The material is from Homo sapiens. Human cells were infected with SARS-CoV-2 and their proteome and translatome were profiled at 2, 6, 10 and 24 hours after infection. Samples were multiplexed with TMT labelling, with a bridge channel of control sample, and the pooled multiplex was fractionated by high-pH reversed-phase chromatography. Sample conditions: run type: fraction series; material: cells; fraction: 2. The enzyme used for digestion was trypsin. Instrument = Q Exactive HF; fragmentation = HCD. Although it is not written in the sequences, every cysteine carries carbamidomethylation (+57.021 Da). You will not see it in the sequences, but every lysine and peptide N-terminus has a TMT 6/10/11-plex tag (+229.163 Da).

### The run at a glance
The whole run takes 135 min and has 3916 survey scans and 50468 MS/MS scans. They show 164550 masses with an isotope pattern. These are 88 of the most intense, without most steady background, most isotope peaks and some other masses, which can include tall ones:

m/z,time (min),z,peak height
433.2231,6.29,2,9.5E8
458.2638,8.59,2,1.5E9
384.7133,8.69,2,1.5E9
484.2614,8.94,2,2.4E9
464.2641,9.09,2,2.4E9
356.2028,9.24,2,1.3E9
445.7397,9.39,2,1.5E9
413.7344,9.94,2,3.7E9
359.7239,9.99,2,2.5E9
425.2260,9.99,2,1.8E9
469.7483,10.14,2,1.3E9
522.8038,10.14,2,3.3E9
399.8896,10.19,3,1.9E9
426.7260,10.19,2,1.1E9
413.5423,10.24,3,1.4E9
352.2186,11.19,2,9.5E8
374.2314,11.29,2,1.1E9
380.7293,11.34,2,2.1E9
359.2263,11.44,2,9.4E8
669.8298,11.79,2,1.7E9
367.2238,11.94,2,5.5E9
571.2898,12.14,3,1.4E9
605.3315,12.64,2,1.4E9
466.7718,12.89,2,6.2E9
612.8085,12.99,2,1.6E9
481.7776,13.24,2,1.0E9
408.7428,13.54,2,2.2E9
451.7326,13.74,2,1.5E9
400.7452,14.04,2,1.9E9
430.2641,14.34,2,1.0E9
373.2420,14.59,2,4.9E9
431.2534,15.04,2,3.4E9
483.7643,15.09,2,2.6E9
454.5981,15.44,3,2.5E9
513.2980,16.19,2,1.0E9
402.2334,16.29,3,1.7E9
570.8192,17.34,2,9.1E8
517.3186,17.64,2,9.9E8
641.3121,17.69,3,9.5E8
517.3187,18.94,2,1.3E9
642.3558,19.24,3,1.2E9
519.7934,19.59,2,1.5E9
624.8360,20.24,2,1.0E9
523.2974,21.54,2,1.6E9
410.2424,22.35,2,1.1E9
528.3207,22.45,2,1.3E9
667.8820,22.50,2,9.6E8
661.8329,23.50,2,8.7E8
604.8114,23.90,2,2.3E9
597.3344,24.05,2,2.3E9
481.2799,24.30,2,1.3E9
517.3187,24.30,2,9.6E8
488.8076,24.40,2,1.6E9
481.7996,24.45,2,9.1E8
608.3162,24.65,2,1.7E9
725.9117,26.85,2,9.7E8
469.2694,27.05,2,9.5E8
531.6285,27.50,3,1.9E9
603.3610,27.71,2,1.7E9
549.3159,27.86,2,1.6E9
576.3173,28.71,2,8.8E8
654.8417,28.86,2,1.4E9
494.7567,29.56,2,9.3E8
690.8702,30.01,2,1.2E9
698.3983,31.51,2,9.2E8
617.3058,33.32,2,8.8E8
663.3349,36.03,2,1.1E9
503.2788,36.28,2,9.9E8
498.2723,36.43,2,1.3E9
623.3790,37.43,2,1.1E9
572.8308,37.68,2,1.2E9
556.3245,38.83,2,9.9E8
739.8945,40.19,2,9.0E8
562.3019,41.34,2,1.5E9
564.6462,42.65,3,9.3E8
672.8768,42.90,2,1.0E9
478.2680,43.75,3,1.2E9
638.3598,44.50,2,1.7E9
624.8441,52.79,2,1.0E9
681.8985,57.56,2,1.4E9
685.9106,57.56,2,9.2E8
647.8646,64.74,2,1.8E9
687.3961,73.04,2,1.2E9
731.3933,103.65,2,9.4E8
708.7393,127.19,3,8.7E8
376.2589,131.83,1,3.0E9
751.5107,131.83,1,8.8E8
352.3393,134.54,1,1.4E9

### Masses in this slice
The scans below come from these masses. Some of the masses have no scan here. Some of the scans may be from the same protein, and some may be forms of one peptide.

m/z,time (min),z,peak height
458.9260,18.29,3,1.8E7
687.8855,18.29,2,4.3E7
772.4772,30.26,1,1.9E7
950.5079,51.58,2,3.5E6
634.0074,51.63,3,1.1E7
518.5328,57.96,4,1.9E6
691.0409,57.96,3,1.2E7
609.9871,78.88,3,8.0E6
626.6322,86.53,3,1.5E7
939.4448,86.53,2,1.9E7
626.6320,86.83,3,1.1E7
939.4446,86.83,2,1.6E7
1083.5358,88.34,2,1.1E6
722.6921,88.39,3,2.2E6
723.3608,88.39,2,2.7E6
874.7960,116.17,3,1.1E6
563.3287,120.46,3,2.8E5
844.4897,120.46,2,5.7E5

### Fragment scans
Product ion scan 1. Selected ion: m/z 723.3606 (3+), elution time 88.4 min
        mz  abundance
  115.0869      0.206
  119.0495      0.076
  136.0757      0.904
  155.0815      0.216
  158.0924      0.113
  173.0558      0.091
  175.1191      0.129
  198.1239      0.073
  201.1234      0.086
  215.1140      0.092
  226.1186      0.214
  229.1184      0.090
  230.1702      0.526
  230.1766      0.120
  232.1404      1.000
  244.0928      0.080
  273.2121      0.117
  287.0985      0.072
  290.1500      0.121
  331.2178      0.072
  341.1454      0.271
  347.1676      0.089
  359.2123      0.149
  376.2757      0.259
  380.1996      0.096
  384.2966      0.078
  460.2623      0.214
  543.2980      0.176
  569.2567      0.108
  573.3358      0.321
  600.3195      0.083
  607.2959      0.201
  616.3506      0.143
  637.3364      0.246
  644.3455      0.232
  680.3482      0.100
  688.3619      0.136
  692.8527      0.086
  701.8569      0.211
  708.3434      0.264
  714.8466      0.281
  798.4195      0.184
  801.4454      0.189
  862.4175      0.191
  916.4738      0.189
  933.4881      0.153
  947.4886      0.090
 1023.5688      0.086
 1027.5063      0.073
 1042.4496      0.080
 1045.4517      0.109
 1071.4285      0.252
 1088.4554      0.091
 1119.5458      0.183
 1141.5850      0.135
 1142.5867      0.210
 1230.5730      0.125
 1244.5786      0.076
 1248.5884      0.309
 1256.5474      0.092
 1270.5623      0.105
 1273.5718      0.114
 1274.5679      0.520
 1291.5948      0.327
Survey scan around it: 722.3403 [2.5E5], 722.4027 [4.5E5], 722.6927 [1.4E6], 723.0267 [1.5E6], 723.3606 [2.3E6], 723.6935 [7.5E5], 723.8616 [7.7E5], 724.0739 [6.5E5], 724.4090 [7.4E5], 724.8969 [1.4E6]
Peaks accounted for: {"y1": 175.1191, "y2": 232.1404, "y3": 347.1676, "y5": 573.3358, "y6": 688.3619, "y7": 801.4454, "y8": 916.4738, "y10": 1141.5850, "b1": 359.2123, "b2": 460.2623, "b3": 607.2959, "b4": 708.3434, "b6": 862.4175, "y1-17": 158.0924, "y2-17": 215.1140, "y9-17": 1027.5063, "b3-64": 543.2980, "b4-64": 644.3455, "b6-64": 798.4195, "a1": 331.2178, "a4": 680.3482, "int(PQD)": 341.1454, "int(PQDLD)": 569.2567, "immonium Y": 136.0757, "intact tag": 230.1702, "y10 M+1": 1142.5867}
Peptide matches: {"ETM[+15.9949]TPGYPQDLDIIDGR with an M+2 precursor": "high, 99%"}

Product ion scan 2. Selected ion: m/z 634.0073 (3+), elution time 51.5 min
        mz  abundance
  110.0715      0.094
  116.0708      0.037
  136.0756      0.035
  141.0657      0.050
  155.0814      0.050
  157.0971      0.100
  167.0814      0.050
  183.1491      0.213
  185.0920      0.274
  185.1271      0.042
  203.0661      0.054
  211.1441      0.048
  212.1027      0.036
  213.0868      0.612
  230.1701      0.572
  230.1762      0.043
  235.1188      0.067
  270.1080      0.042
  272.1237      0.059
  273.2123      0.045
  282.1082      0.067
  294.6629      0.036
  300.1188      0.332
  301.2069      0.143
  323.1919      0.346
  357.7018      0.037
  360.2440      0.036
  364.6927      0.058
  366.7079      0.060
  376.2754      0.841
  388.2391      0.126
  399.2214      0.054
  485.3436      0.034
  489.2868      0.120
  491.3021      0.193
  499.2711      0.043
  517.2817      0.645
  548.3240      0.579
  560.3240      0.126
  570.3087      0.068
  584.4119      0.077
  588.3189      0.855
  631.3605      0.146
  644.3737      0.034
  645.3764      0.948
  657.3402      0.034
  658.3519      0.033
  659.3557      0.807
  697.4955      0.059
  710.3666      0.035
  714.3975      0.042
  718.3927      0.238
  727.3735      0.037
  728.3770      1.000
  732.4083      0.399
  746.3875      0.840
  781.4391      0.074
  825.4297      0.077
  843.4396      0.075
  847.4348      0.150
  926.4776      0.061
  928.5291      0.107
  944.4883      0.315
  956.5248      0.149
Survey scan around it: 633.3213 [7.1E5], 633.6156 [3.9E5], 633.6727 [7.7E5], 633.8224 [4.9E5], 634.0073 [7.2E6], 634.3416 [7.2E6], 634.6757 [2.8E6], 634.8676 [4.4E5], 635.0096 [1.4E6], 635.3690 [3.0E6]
Peaks accounted for: {"y1": 376.2754, "y2": 491.3021, "y3": 548.3240, "y4": 645.3764, "y4^2": 323.1919, "y5": 732.4083, "y5^2": 366.7079, "y6": 847.4348, "y7": 944.4883, "b1": 301.2069, "b2": 388.2391, "b3": 517.2817, "b4": 588.3189, "b5": 659.3557, "b6": 746.3875, "b7": 843.4396, "b8": 956.5248, "y5-18": 714.3975, "y5-18^2": 357.7018, "y7-18": 926.4776, "b3-18": 499.2711, "b4-18": 570.3087, "b6-18": 728.3770, "b7-18": 825.4297, "a1": 273.2123, "a2": 360.2440, "a3": 489.2868, "a4": 560.3240, "a5": 631.3605, "a6": 718.3927, "a8": 928.5291, "int(PG)": 155.0814, "int(SP-28)": 157.0971, "int(SP-18)": 167.0814, "int(PL-28)": 183.1491, "int(SP)": 185.0920, "int(DS)": 203.0661, "int(PL)": 211.1441, "int(PD)": 213.0868, "int(PGD)": 270.1080, "int(EAA)": 272.1237, "int(PDS-18)": 282.1082, "int(PDS)": 300.1188, "intact tag": 230.1701}
Peptide matches: {"ASEAASPLPDSPGDK": "high, 99%"}

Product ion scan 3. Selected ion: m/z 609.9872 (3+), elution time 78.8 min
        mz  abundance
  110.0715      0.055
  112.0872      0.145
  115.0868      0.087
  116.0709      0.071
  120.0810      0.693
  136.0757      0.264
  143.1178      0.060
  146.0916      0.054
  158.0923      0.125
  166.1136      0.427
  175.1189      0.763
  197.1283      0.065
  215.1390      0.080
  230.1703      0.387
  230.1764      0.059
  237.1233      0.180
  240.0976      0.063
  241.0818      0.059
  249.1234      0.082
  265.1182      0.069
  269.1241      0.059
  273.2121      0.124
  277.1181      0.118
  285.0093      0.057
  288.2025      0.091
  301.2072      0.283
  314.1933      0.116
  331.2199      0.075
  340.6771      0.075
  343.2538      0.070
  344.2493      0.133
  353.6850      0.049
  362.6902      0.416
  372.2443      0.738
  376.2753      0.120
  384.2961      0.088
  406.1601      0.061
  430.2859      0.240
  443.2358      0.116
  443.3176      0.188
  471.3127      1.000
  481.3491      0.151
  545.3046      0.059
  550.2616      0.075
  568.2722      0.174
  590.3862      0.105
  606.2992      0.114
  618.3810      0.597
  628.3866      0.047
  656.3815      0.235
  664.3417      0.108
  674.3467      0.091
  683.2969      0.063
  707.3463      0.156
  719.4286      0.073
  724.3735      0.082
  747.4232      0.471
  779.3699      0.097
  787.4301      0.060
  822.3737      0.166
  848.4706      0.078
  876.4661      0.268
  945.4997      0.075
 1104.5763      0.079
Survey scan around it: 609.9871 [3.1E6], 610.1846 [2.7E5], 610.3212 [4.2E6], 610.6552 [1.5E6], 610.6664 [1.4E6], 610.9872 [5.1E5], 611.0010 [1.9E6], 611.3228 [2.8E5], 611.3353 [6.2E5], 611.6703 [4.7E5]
Peaks accounted for: {"y1": 175.1189, "y2": 331.2199, "y2^2": 166.1136, "y5": 724.3735, "y5^2": 362.6902, "b1": 301.2072, "b2": 372.2443, "b3": 471.3127, "b4": 618.3810, "b5": 747.4232, "b6": 876.4661, "b8": 1104.5763, "y1-17": 158.0923, "y2-17": 314.1933, "y3-17": 443.2358, "y4-17": 606.2992, "y5-17": 707.3463, "y5-18^2": 353.6850, "y6-17": 822.3737, "a1": 273.2121, "a2": 344.2493, "a3": 443.3176, "a4": 590.3862, "a5": 719.4286, "a6": 848.4706, "int(TY-28)": 237.1233, "int(FE-28)": 249.1234, "int(TY)": 265.1182, "int(FE)": 277.1181, "int(FEE)": 406.1601, "int(TYER)": 550.2616, "immonium R-17": 112.0872, "immonium F": 120.0810, "immonium Y": 136.0757, "intact tag": 230.1703}
Peptide matches: {"AAVFEEIDTYERR": "high, 99%"}
Probable second peptide in the scan: LSPETQSAIEQEIR, 3+, precursor 610.67. Ions: y2 288.2025, b2 430.2859, y4 545.3046, b4 656.3815, y5 674.3467, y6 787.4301, y8 945.4997

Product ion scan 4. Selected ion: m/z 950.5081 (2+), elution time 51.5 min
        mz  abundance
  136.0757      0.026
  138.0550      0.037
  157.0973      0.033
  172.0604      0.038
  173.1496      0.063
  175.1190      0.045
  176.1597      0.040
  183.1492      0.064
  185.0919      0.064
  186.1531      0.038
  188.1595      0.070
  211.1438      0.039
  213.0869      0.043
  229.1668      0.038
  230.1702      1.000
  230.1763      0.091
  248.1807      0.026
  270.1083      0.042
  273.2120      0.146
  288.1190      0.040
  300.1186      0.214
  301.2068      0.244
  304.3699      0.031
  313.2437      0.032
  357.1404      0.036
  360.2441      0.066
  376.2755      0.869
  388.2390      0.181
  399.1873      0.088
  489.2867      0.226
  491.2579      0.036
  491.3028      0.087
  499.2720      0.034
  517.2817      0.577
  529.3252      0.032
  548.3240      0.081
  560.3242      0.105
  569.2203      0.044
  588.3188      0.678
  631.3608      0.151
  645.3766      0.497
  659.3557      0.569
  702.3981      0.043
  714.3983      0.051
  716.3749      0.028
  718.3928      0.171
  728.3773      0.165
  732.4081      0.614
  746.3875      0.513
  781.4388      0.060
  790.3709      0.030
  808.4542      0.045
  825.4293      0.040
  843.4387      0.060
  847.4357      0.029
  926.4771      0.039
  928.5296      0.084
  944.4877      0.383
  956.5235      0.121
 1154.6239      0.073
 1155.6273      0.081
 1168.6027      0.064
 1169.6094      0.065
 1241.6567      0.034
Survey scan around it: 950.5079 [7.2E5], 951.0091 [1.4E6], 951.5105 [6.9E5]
Same neutral mass as scan 2, at another charge and at about the same time. Shared peaks include scan 2's b8, y1, y2, y3, y4, y5, y6 and y7.
Peaks accounted for: {"y1": 376.2755, "y2": 491.3028, "y3": 548.3240, "y4": 645.3766, "y5": 732.4081, "y6": 847.4357, "y7": 944.4877, "y9": 1154.6239, "y10": 1241.6567, "b1": 301.2068, "b2": 388.2390, "b3": 517.2817, "b4": 588.3188, "b5": 659.3557, "b6": 746.3875, "b7": 843.4387, "b8": 956.5235, "b10": 1168.6027, "y5-18": 714.3983, "y7-18": 926.4771, "b3-18": 499.2720, "b6-18": 728.3773, "b7-18": 825.4293, "a1": 273.2120, "a2": 360.2441, "a3": 489.2867, "a4": 560.3242, "a5": 631.3608, "a6": 718.3928, "a8": 928.5296, "int(SP-28)": 157.0973, "int(PL-28)": 183.1492, "int(SP)": 185.0919, "int(PL)": 211.1438, "int(PD)": 213.0869, "int(PGD)": 270.1083, "int(SEA)": 288.1190, "int(PDS)": 300.1186, "int(DSPG)": 357.1404, "int(PDSPGD)": 569.2203, "intact tag": 230.1702, "y9 M+1": 1155.6273, "b10 M+1": 1169.6094}
Peptide matches: {"ASEAASPLPDSPGDK": "high, 99%"}

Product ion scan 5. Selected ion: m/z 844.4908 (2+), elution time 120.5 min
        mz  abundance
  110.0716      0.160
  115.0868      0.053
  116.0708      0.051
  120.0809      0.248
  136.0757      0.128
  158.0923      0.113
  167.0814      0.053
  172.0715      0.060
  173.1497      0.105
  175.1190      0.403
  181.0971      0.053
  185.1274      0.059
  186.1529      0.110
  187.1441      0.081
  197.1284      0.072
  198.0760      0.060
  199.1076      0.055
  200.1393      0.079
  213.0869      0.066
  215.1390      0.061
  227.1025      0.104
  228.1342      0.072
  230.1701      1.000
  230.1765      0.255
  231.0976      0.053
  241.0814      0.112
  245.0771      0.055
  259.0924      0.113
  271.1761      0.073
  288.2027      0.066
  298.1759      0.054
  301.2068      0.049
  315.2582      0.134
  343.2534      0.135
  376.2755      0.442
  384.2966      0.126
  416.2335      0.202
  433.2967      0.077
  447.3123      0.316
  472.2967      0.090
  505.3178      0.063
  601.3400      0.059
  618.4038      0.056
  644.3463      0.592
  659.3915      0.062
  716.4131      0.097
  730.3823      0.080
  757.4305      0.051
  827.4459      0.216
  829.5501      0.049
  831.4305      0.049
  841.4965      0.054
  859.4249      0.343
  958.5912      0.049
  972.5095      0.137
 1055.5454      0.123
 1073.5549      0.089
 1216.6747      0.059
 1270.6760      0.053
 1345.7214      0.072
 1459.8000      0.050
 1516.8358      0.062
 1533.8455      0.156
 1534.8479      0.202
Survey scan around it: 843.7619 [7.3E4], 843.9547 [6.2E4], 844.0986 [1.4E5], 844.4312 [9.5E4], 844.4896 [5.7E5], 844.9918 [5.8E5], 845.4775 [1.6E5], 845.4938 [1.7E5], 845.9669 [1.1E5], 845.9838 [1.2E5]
Peaks accounted for: {"y1": 175.1190, "y2": 288.2027, "y7": 829.5501, "y8": 958.5912, "y10": 1216.6747, "y11": 1345.7214, "b1": 343.2534, "b2": 472.2967, "b3": 601.3400, "b4": 730.3823, "b5": 859.4249, "b6": 972.5095, "b7": 1073.5549, "y1-17": 158.0923, "y2-17": 271.1761, "b7-18": 1055.5454, "a1": 315.2582, "a5": 831.4305, "intact tag": 230.1701}
Peptide matches: {"IEEEELTLTILR": "high, 99%"}

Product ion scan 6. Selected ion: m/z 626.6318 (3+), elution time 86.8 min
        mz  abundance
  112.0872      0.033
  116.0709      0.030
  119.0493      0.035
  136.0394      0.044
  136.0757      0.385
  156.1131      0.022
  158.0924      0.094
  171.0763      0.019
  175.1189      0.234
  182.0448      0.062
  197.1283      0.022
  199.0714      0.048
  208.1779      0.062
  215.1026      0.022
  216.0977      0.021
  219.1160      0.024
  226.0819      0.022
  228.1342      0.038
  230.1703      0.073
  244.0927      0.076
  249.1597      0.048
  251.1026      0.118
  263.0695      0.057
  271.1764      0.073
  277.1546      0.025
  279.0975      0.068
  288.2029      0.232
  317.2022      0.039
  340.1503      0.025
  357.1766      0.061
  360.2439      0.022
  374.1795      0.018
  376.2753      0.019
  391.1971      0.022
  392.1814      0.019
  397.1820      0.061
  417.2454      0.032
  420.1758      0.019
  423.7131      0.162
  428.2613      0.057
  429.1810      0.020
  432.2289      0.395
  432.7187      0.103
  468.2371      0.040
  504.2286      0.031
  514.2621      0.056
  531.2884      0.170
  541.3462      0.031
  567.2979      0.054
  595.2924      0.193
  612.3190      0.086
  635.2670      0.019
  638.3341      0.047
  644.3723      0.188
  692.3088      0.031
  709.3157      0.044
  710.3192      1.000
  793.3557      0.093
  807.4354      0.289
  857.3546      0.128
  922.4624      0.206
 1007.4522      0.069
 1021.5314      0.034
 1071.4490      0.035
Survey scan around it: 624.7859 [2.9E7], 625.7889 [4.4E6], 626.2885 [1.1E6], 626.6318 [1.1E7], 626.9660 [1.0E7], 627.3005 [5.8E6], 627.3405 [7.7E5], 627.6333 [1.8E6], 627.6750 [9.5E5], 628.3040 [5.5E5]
Peaks accounted for: {"y1": 175.1189, "y2": 288.2029, "y3": 417.2454, "y4": 531.2884, "y5": 644.3723, "y6": 807.4354, "y7": 922.4624, "y8": 1021.5314, "b1": 317.2022, "b2": 432.2289, "b3": 595.2924, "b4": 710.3192, "b5": 857.3546, "b7": 1071.4490, "y1-17": 158.0924, "y2-17": 271.1764, "y4-17": 514.2621, "b4-18": 692.3088, "b5-64": 793.3557, "b7-64": 1007.4522, "a3": 567.2979, "int(VD)": 215.1026, "int(NE-28)": 216.0977, "int(NE-18)": 226.0819, "int(LN)": 228.1342, "int(NE)": 244.0927, "int(YL-28)": 249.1597, "int(DY-28)": 251.1026, "int(DM[+15.9949])": 263.0695, "int(YL)": 277.1546, "int(DY)": 279.0975, "int(LNE)": 357.1766, "int(YLN)": 391.1971, "int(DYL)": 392.1814, "immonium R-17": 112.0872, "immonium Y": 136.0757, "intact tag": 230.1703}
Peptide matches: {"SDYDM[+15.9949]VDYLNELR": "high, 99%"}

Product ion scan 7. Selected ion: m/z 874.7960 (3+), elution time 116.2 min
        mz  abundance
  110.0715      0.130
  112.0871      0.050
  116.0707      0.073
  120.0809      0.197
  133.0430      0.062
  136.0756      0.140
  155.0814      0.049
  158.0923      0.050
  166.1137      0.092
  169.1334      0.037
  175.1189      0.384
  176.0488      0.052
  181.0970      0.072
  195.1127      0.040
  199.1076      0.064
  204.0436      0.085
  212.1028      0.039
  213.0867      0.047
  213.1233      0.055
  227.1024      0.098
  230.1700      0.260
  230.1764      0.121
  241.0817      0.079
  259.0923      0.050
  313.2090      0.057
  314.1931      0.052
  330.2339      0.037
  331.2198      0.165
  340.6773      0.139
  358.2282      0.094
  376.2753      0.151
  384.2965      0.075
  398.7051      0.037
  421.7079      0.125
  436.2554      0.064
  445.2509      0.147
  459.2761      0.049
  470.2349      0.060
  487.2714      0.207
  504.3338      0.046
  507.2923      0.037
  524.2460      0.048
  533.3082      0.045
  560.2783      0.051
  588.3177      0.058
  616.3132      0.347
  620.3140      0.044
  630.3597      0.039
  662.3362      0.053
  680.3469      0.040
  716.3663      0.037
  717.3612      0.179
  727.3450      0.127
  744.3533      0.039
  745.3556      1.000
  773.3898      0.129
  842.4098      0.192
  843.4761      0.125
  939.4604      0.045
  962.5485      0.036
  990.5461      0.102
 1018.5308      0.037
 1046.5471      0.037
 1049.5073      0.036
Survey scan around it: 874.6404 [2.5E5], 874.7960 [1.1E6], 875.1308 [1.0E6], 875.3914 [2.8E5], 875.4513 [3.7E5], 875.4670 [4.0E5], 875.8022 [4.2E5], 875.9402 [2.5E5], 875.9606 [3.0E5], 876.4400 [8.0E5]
Peaks accounted for: {"y1": 175.1189, "y2": 331.2198, "y2^2": 166.1137, "y5": 680.3469, "y5^2": 340.6773, "b2": 358.2282, "b3": 487.2714, "b4": 616.3132, "b5": 745.3556, "b6": 842.4098, "b7": 939.4604, "y1-17": 158.0923, "y2-18": 313.2090, "y2-17": 314.1931, "y5-18": 662.3362, "b5-18": 727.3450, "a2": 330.2339, "a3": 459.2761, "a4": 588.3177, "a5": 717.3612, "int(PP)": 195.1127, "int(EP-28)": 199.1076, "int(EP)": 227.1024, "int(EE-18)": 241.0817, "int(EE)": 259.0923, "int(PPLQ)": 436.2554, "int(PPLQA)": 507.2923, "int(PPPLQ)": 533.3082, "int(PPPPLQ)": 630.3597, "immonium R-17": 112.0871, "immonium F": 120.0809, "intact tag": 230.1700}
Peptide matches: {"GAEEEPPPPLQAVLVADSFDRR": "fairly high, 90%"}

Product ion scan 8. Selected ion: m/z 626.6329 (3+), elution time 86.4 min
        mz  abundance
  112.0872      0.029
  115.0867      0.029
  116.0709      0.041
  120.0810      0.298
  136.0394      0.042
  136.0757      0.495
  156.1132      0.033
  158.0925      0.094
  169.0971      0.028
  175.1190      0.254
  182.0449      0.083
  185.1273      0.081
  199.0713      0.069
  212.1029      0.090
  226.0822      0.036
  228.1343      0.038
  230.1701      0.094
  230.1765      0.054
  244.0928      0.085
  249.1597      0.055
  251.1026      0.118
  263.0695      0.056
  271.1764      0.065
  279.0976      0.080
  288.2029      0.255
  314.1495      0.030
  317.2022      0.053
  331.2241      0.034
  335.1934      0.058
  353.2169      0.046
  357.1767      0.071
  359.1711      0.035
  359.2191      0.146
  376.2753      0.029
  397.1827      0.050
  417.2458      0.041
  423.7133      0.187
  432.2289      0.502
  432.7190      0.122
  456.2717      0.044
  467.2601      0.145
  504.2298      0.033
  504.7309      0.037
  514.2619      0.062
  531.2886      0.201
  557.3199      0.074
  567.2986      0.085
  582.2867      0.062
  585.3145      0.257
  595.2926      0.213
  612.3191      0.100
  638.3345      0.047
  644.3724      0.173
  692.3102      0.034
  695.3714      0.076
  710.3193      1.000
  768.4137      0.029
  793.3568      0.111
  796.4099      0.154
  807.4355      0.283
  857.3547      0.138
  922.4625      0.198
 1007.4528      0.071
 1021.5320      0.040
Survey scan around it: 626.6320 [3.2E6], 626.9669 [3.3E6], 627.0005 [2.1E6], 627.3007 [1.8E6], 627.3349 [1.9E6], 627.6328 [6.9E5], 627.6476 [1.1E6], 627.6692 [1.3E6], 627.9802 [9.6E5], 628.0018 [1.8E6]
Same precursor as scan 6 and at about the same time. The peaks in common include that scan's y1, y2, y3, y4, y5, y6, y7 and y8.
Peaks accounted for: {"y1": 175.1190, "y2": 288.2029, "y3": 417.2458, "y4": 531.2886, "y5": 644.3724, "y6": 807.4355, "y7": 922.4625, "y8": 1021.5320, "b1": 317.2022, "b2": 432.2289, "b3": 595.2926, "b4": 710.3193, "b5": 857.3547, "y1-17": 158.0925, "y2-17": 271.1764, "y4-17": 514.2619, "b4-18": 692.3102, "b5-64": 793.3568, "b7-64": 1007.4528, "a3": 567.2986, "int(NE-18)": 226.0822, "int(LN)": 228.1343, "int(NE)": 244.0928, "int(DY-28)": 251.1026, "int(DM[+15.9949])": 263.0695, "int(DY)": 279.0976, "int(LNE)": 357.1767, "immonium R-17": 112.0872, "immonium Y": 136.0757, "intact tag": 230.1701}
Peptide matches: {"SDYDM[+15.9949]VDYLNELR": "high, 99%"}

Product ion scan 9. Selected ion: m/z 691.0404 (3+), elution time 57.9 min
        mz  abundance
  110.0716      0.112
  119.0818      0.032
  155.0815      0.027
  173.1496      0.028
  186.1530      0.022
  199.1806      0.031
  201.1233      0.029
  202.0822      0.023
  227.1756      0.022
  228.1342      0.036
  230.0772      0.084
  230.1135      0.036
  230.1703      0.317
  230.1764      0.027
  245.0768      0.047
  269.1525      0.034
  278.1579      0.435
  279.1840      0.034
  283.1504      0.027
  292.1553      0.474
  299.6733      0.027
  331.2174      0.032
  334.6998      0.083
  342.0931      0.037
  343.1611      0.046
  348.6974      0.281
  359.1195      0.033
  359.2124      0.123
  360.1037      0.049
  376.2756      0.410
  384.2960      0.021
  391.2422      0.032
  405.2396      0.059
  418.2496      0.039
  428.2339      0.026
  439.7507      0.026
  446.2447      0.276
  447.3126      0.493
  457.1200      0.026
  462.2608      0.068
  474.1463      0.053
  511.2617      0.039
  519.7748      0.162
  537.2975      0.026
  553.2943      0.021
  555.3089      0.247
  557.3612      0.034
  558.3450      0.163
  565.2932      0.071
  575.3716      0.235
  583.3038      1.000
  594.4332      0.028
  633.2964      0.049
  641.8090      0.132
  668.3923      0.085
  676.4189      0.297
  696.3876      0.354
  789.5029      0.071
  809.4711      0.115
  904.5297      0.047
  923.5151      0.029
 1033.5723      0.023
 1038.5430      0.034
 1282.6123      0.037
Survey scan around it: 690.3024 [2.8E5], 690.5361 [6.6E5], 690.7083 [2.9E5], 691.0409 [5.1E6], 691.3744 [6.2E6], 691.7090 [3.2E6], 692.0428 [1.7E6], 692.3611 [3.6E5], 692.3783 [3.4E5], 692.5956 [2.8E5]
Peaks accounted for: {"y1": 376.2756, "y2": 447.3126, "y3": 575.3716, "y4": 676.4189, "y5": 789.5029, "y6": 904.5297, "y7": 1033.5723, "b1": 359.2124, "b2": 446.2447, "b3": 583.3038, "b3^2": 292.1553, "b4": 696.3876, "b4^2": 348.6974, "b5": 809.4711, "b5^2": 405.2396, "b6": 923.5151, "b6^2": 462.2608, "b7": 1038.5430, "b7^2": 519.7748, "b9": 1282.6123, "b9^2": 641.8090, "y3-18": 557.3612, "y3-17": 558.3450, "b2-18": 428.2339, "b3-18": 565.2932, "b3-18^2": 283.1504, "b7-17^2": 511.2617, "b9-17^2": 633.2964, "a1": 331.2174, "a2": 418.2496, "a3": 555.3089, "a4": 668.3923, "int(LL-28)": 199.1806, "int(ND-28)": 202.0822, "int(LL)": 227.1756, "int(LN)": 228.1342, "int(ND)": 230.0772, "int(TQ)": 230.1135, "int(DE)": 245.0768, "int(DED-18)": 342.0931, "int(LND)": 343.1611, "int(NDE)": 359.1195, "int(DED)": 360.1037, "int(NDED)": 474.1463, "immonium H": 110.0716, "intact tag": 230.1703}
Peptide matches: {"ESHLLNDEDLTQAK": "high, 99%"}

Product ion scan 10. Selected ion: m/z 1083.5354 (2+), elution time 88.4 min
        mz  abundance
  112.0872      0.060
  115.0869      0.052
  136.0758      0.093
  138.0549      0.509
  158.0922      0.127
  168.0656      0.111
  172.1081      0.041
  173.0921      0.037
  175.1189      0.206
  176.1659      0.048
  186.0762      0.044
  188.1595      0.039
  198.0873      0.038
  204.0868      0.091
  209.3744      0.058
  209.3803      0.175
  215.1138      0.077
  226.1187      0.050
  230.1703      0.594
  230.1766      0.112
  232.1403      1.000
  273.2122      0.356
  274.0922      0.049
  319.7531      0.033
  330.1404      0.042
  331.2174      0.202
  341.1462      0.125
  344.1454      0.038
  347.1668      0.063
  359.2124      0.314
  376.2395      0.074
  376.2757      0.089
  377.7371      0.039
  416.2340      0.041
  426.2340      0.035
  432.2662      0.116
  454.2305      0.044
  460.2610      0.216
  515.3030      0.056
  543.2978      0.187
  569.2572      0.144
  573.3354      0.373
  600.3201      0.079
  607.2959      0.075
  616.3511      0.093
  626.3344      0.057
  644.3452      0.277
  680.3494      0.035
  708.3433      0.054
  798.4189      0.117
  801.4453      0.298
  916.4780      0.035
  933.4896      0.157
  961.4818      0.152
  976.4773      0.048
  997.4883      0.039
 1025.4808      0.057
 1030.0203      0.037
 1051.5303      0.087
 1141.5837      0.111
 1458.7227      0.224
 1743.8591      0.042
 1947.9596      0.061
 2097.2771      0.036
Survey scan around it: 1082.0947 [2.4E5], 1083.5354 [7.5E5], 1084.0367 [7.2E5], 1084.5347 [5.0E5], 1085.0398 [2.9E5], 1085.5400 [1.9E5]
Peaks accounted for: {"y1": 175.1189, "y2": 232.1403, "y3": 347.1668, "y5": 573.3354, "y7": 801.4453, "y8": 916.4780, "y10": 1141.5837, "y13": 1458.7227, "b1": 359.2124, "b2": 460.2610, "b3": 607.2959, "b4": 708.3433, "b7": 1025.4808, "y1-17": 158.0922, "y2-17": 215.1138, "y3-17": 330.1404, "y16-64": 1743.8591, "b3-64": 543.2978, "b4-64": 644.3452, "b6-64": 798.4189, "b7-64": 961.4818, "a1": 331.2174, "a2": 432.2662, "a4": 680.3494, "a7": 997.4883, "p-64^2": 1051.5303, "int(PQ)": 226.1187, "int(PQD)": 341.1462, "int(DLD)": 344.1454, "int(PQDL)": 454.2305, "int(PQDLD)": 569.2572, "immonium R-17": 112.0872, "immonium Y": 136.0758, "intact tag": 230.1703}
Peptide matches: {"ETM[+15.9949]TPGYPQDLDIIDGR": "high, 99%"}

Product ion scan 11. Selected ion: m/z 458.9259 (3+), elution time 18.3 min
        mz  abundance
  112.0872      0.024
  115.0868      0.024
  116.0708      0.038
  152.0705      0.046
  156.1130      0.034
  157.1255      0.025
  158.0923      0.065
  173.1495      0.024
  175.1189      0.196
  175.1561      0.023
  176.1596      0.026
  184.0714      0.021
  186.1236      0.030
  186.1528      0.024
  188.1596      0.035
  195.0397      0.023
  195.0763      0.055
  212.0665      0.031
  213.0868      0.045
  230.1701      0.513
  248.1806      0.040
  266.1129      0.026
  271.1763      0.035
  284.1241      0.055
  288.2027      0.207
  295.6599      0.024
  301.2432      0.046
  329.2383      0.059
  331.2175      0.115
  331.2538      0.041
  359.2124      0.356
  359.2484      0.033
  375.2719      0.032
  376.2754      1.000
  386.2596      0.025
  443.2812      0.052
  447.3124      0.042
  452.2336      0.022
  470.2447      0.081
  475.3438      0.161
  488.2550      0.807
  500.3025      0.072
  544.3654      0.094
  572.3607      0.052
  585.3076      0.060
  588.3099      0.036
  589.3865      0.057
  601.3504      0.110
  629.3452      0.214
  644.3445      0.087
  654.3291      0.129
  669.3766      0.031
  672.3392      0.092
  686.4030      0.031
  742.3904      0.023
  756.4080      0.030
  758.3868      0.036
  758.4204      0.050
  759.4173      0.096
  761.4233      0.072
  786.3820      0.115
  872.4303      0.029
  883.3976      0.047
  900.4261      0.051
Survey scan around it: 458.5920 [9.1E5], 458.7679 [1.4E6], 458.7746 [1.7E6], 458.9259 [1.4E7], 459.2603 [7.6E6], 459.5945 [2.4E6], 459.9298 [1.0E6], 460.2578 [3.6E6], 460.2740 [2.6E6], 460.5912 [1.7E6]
Peaks accounted for: {"y1": 376.2754, "y2": 475.3438, "y3": 589.3865, "b1": 359.2124, "b2": 488.2550, "b3": 585.3076, "b4": 672.3392, "b5": 786.3820, "b6": 900.4261, "y1-17": 359.2484, "y3-17": 572.3607, "y4-17": 686.4030, "b2-18": 470.2447, "b4-18": 654.3291, "b6-17": 883.3976, "a1": 331.2175, "a4": 644.3445, "a5": 758.3868, "a6": 872.4303, "intact tag": 230.1701}
Peptide matches: {"EEPSNNVK": "high, 99%"}

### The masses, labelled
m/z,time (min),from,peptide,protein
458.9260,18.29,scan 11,EEPSNNVK,KPNB1
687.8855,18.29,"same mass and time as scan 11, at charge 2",EEPSNNVK,KPNB1
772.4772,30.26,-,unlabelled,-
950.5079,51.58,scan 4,ASEAASPLPDSPGDK,TNS3
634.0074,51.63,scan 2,ASEAASPLPDSPGDK,TNS3
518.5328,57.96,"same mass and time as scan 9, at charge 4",ESHLLNDEDLTQAK,MPRIP
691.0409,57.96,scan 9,ESHLLNDEDLTQAK,MPRIP
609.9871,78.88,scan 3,AAVFEEIDTYERR,EDC3
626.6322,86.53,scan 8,SDYDM[+15.9949]VDYLNELR,KPNB1
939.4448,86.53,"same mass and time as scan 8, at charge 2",SDYDM[+15.9949]VDYLNELR,KPNB1
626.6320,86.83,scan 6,SDYDM[+15.9949]VDYLNELR,KPNB1
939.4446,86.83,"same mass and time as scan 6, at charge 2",SDYDM[+15.9949]VDYLNELR,KPNB1
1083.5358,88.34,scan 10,ETM[+15.9949]TPGYPQDLDIIDGR,TNS3
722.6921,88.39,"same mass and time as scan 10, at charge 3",ETM[+15.9949]TPGYPQDLDIIDGR,TNS3
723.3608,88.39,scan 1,ETM[+15.9949]TPGYPQDLDIIDGR with an M+2 precursor,TNS3
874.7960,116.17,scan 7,GAEEEPPPPLQAVLVADSFDRR,EIF2B5
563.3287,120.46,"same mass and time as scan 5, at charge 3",IEEEELTLTILR,SCRIB
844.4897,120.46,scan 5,IEEEELTLTILR,SCRIB

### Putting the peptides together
- Scans 1, 2, 4 and 10: 2 peptides of Tensin-3 (TNS3, Q68CZ2). These scans cover residues 817-833 and 1144-1158 of its 1445 residues.
- Scans 6, 8 and 11: 2 peptides of Importin subunit beta-1 (KPNB1, Q14974). These scans cover residues 184-191 and 750-762 of its 876 residues.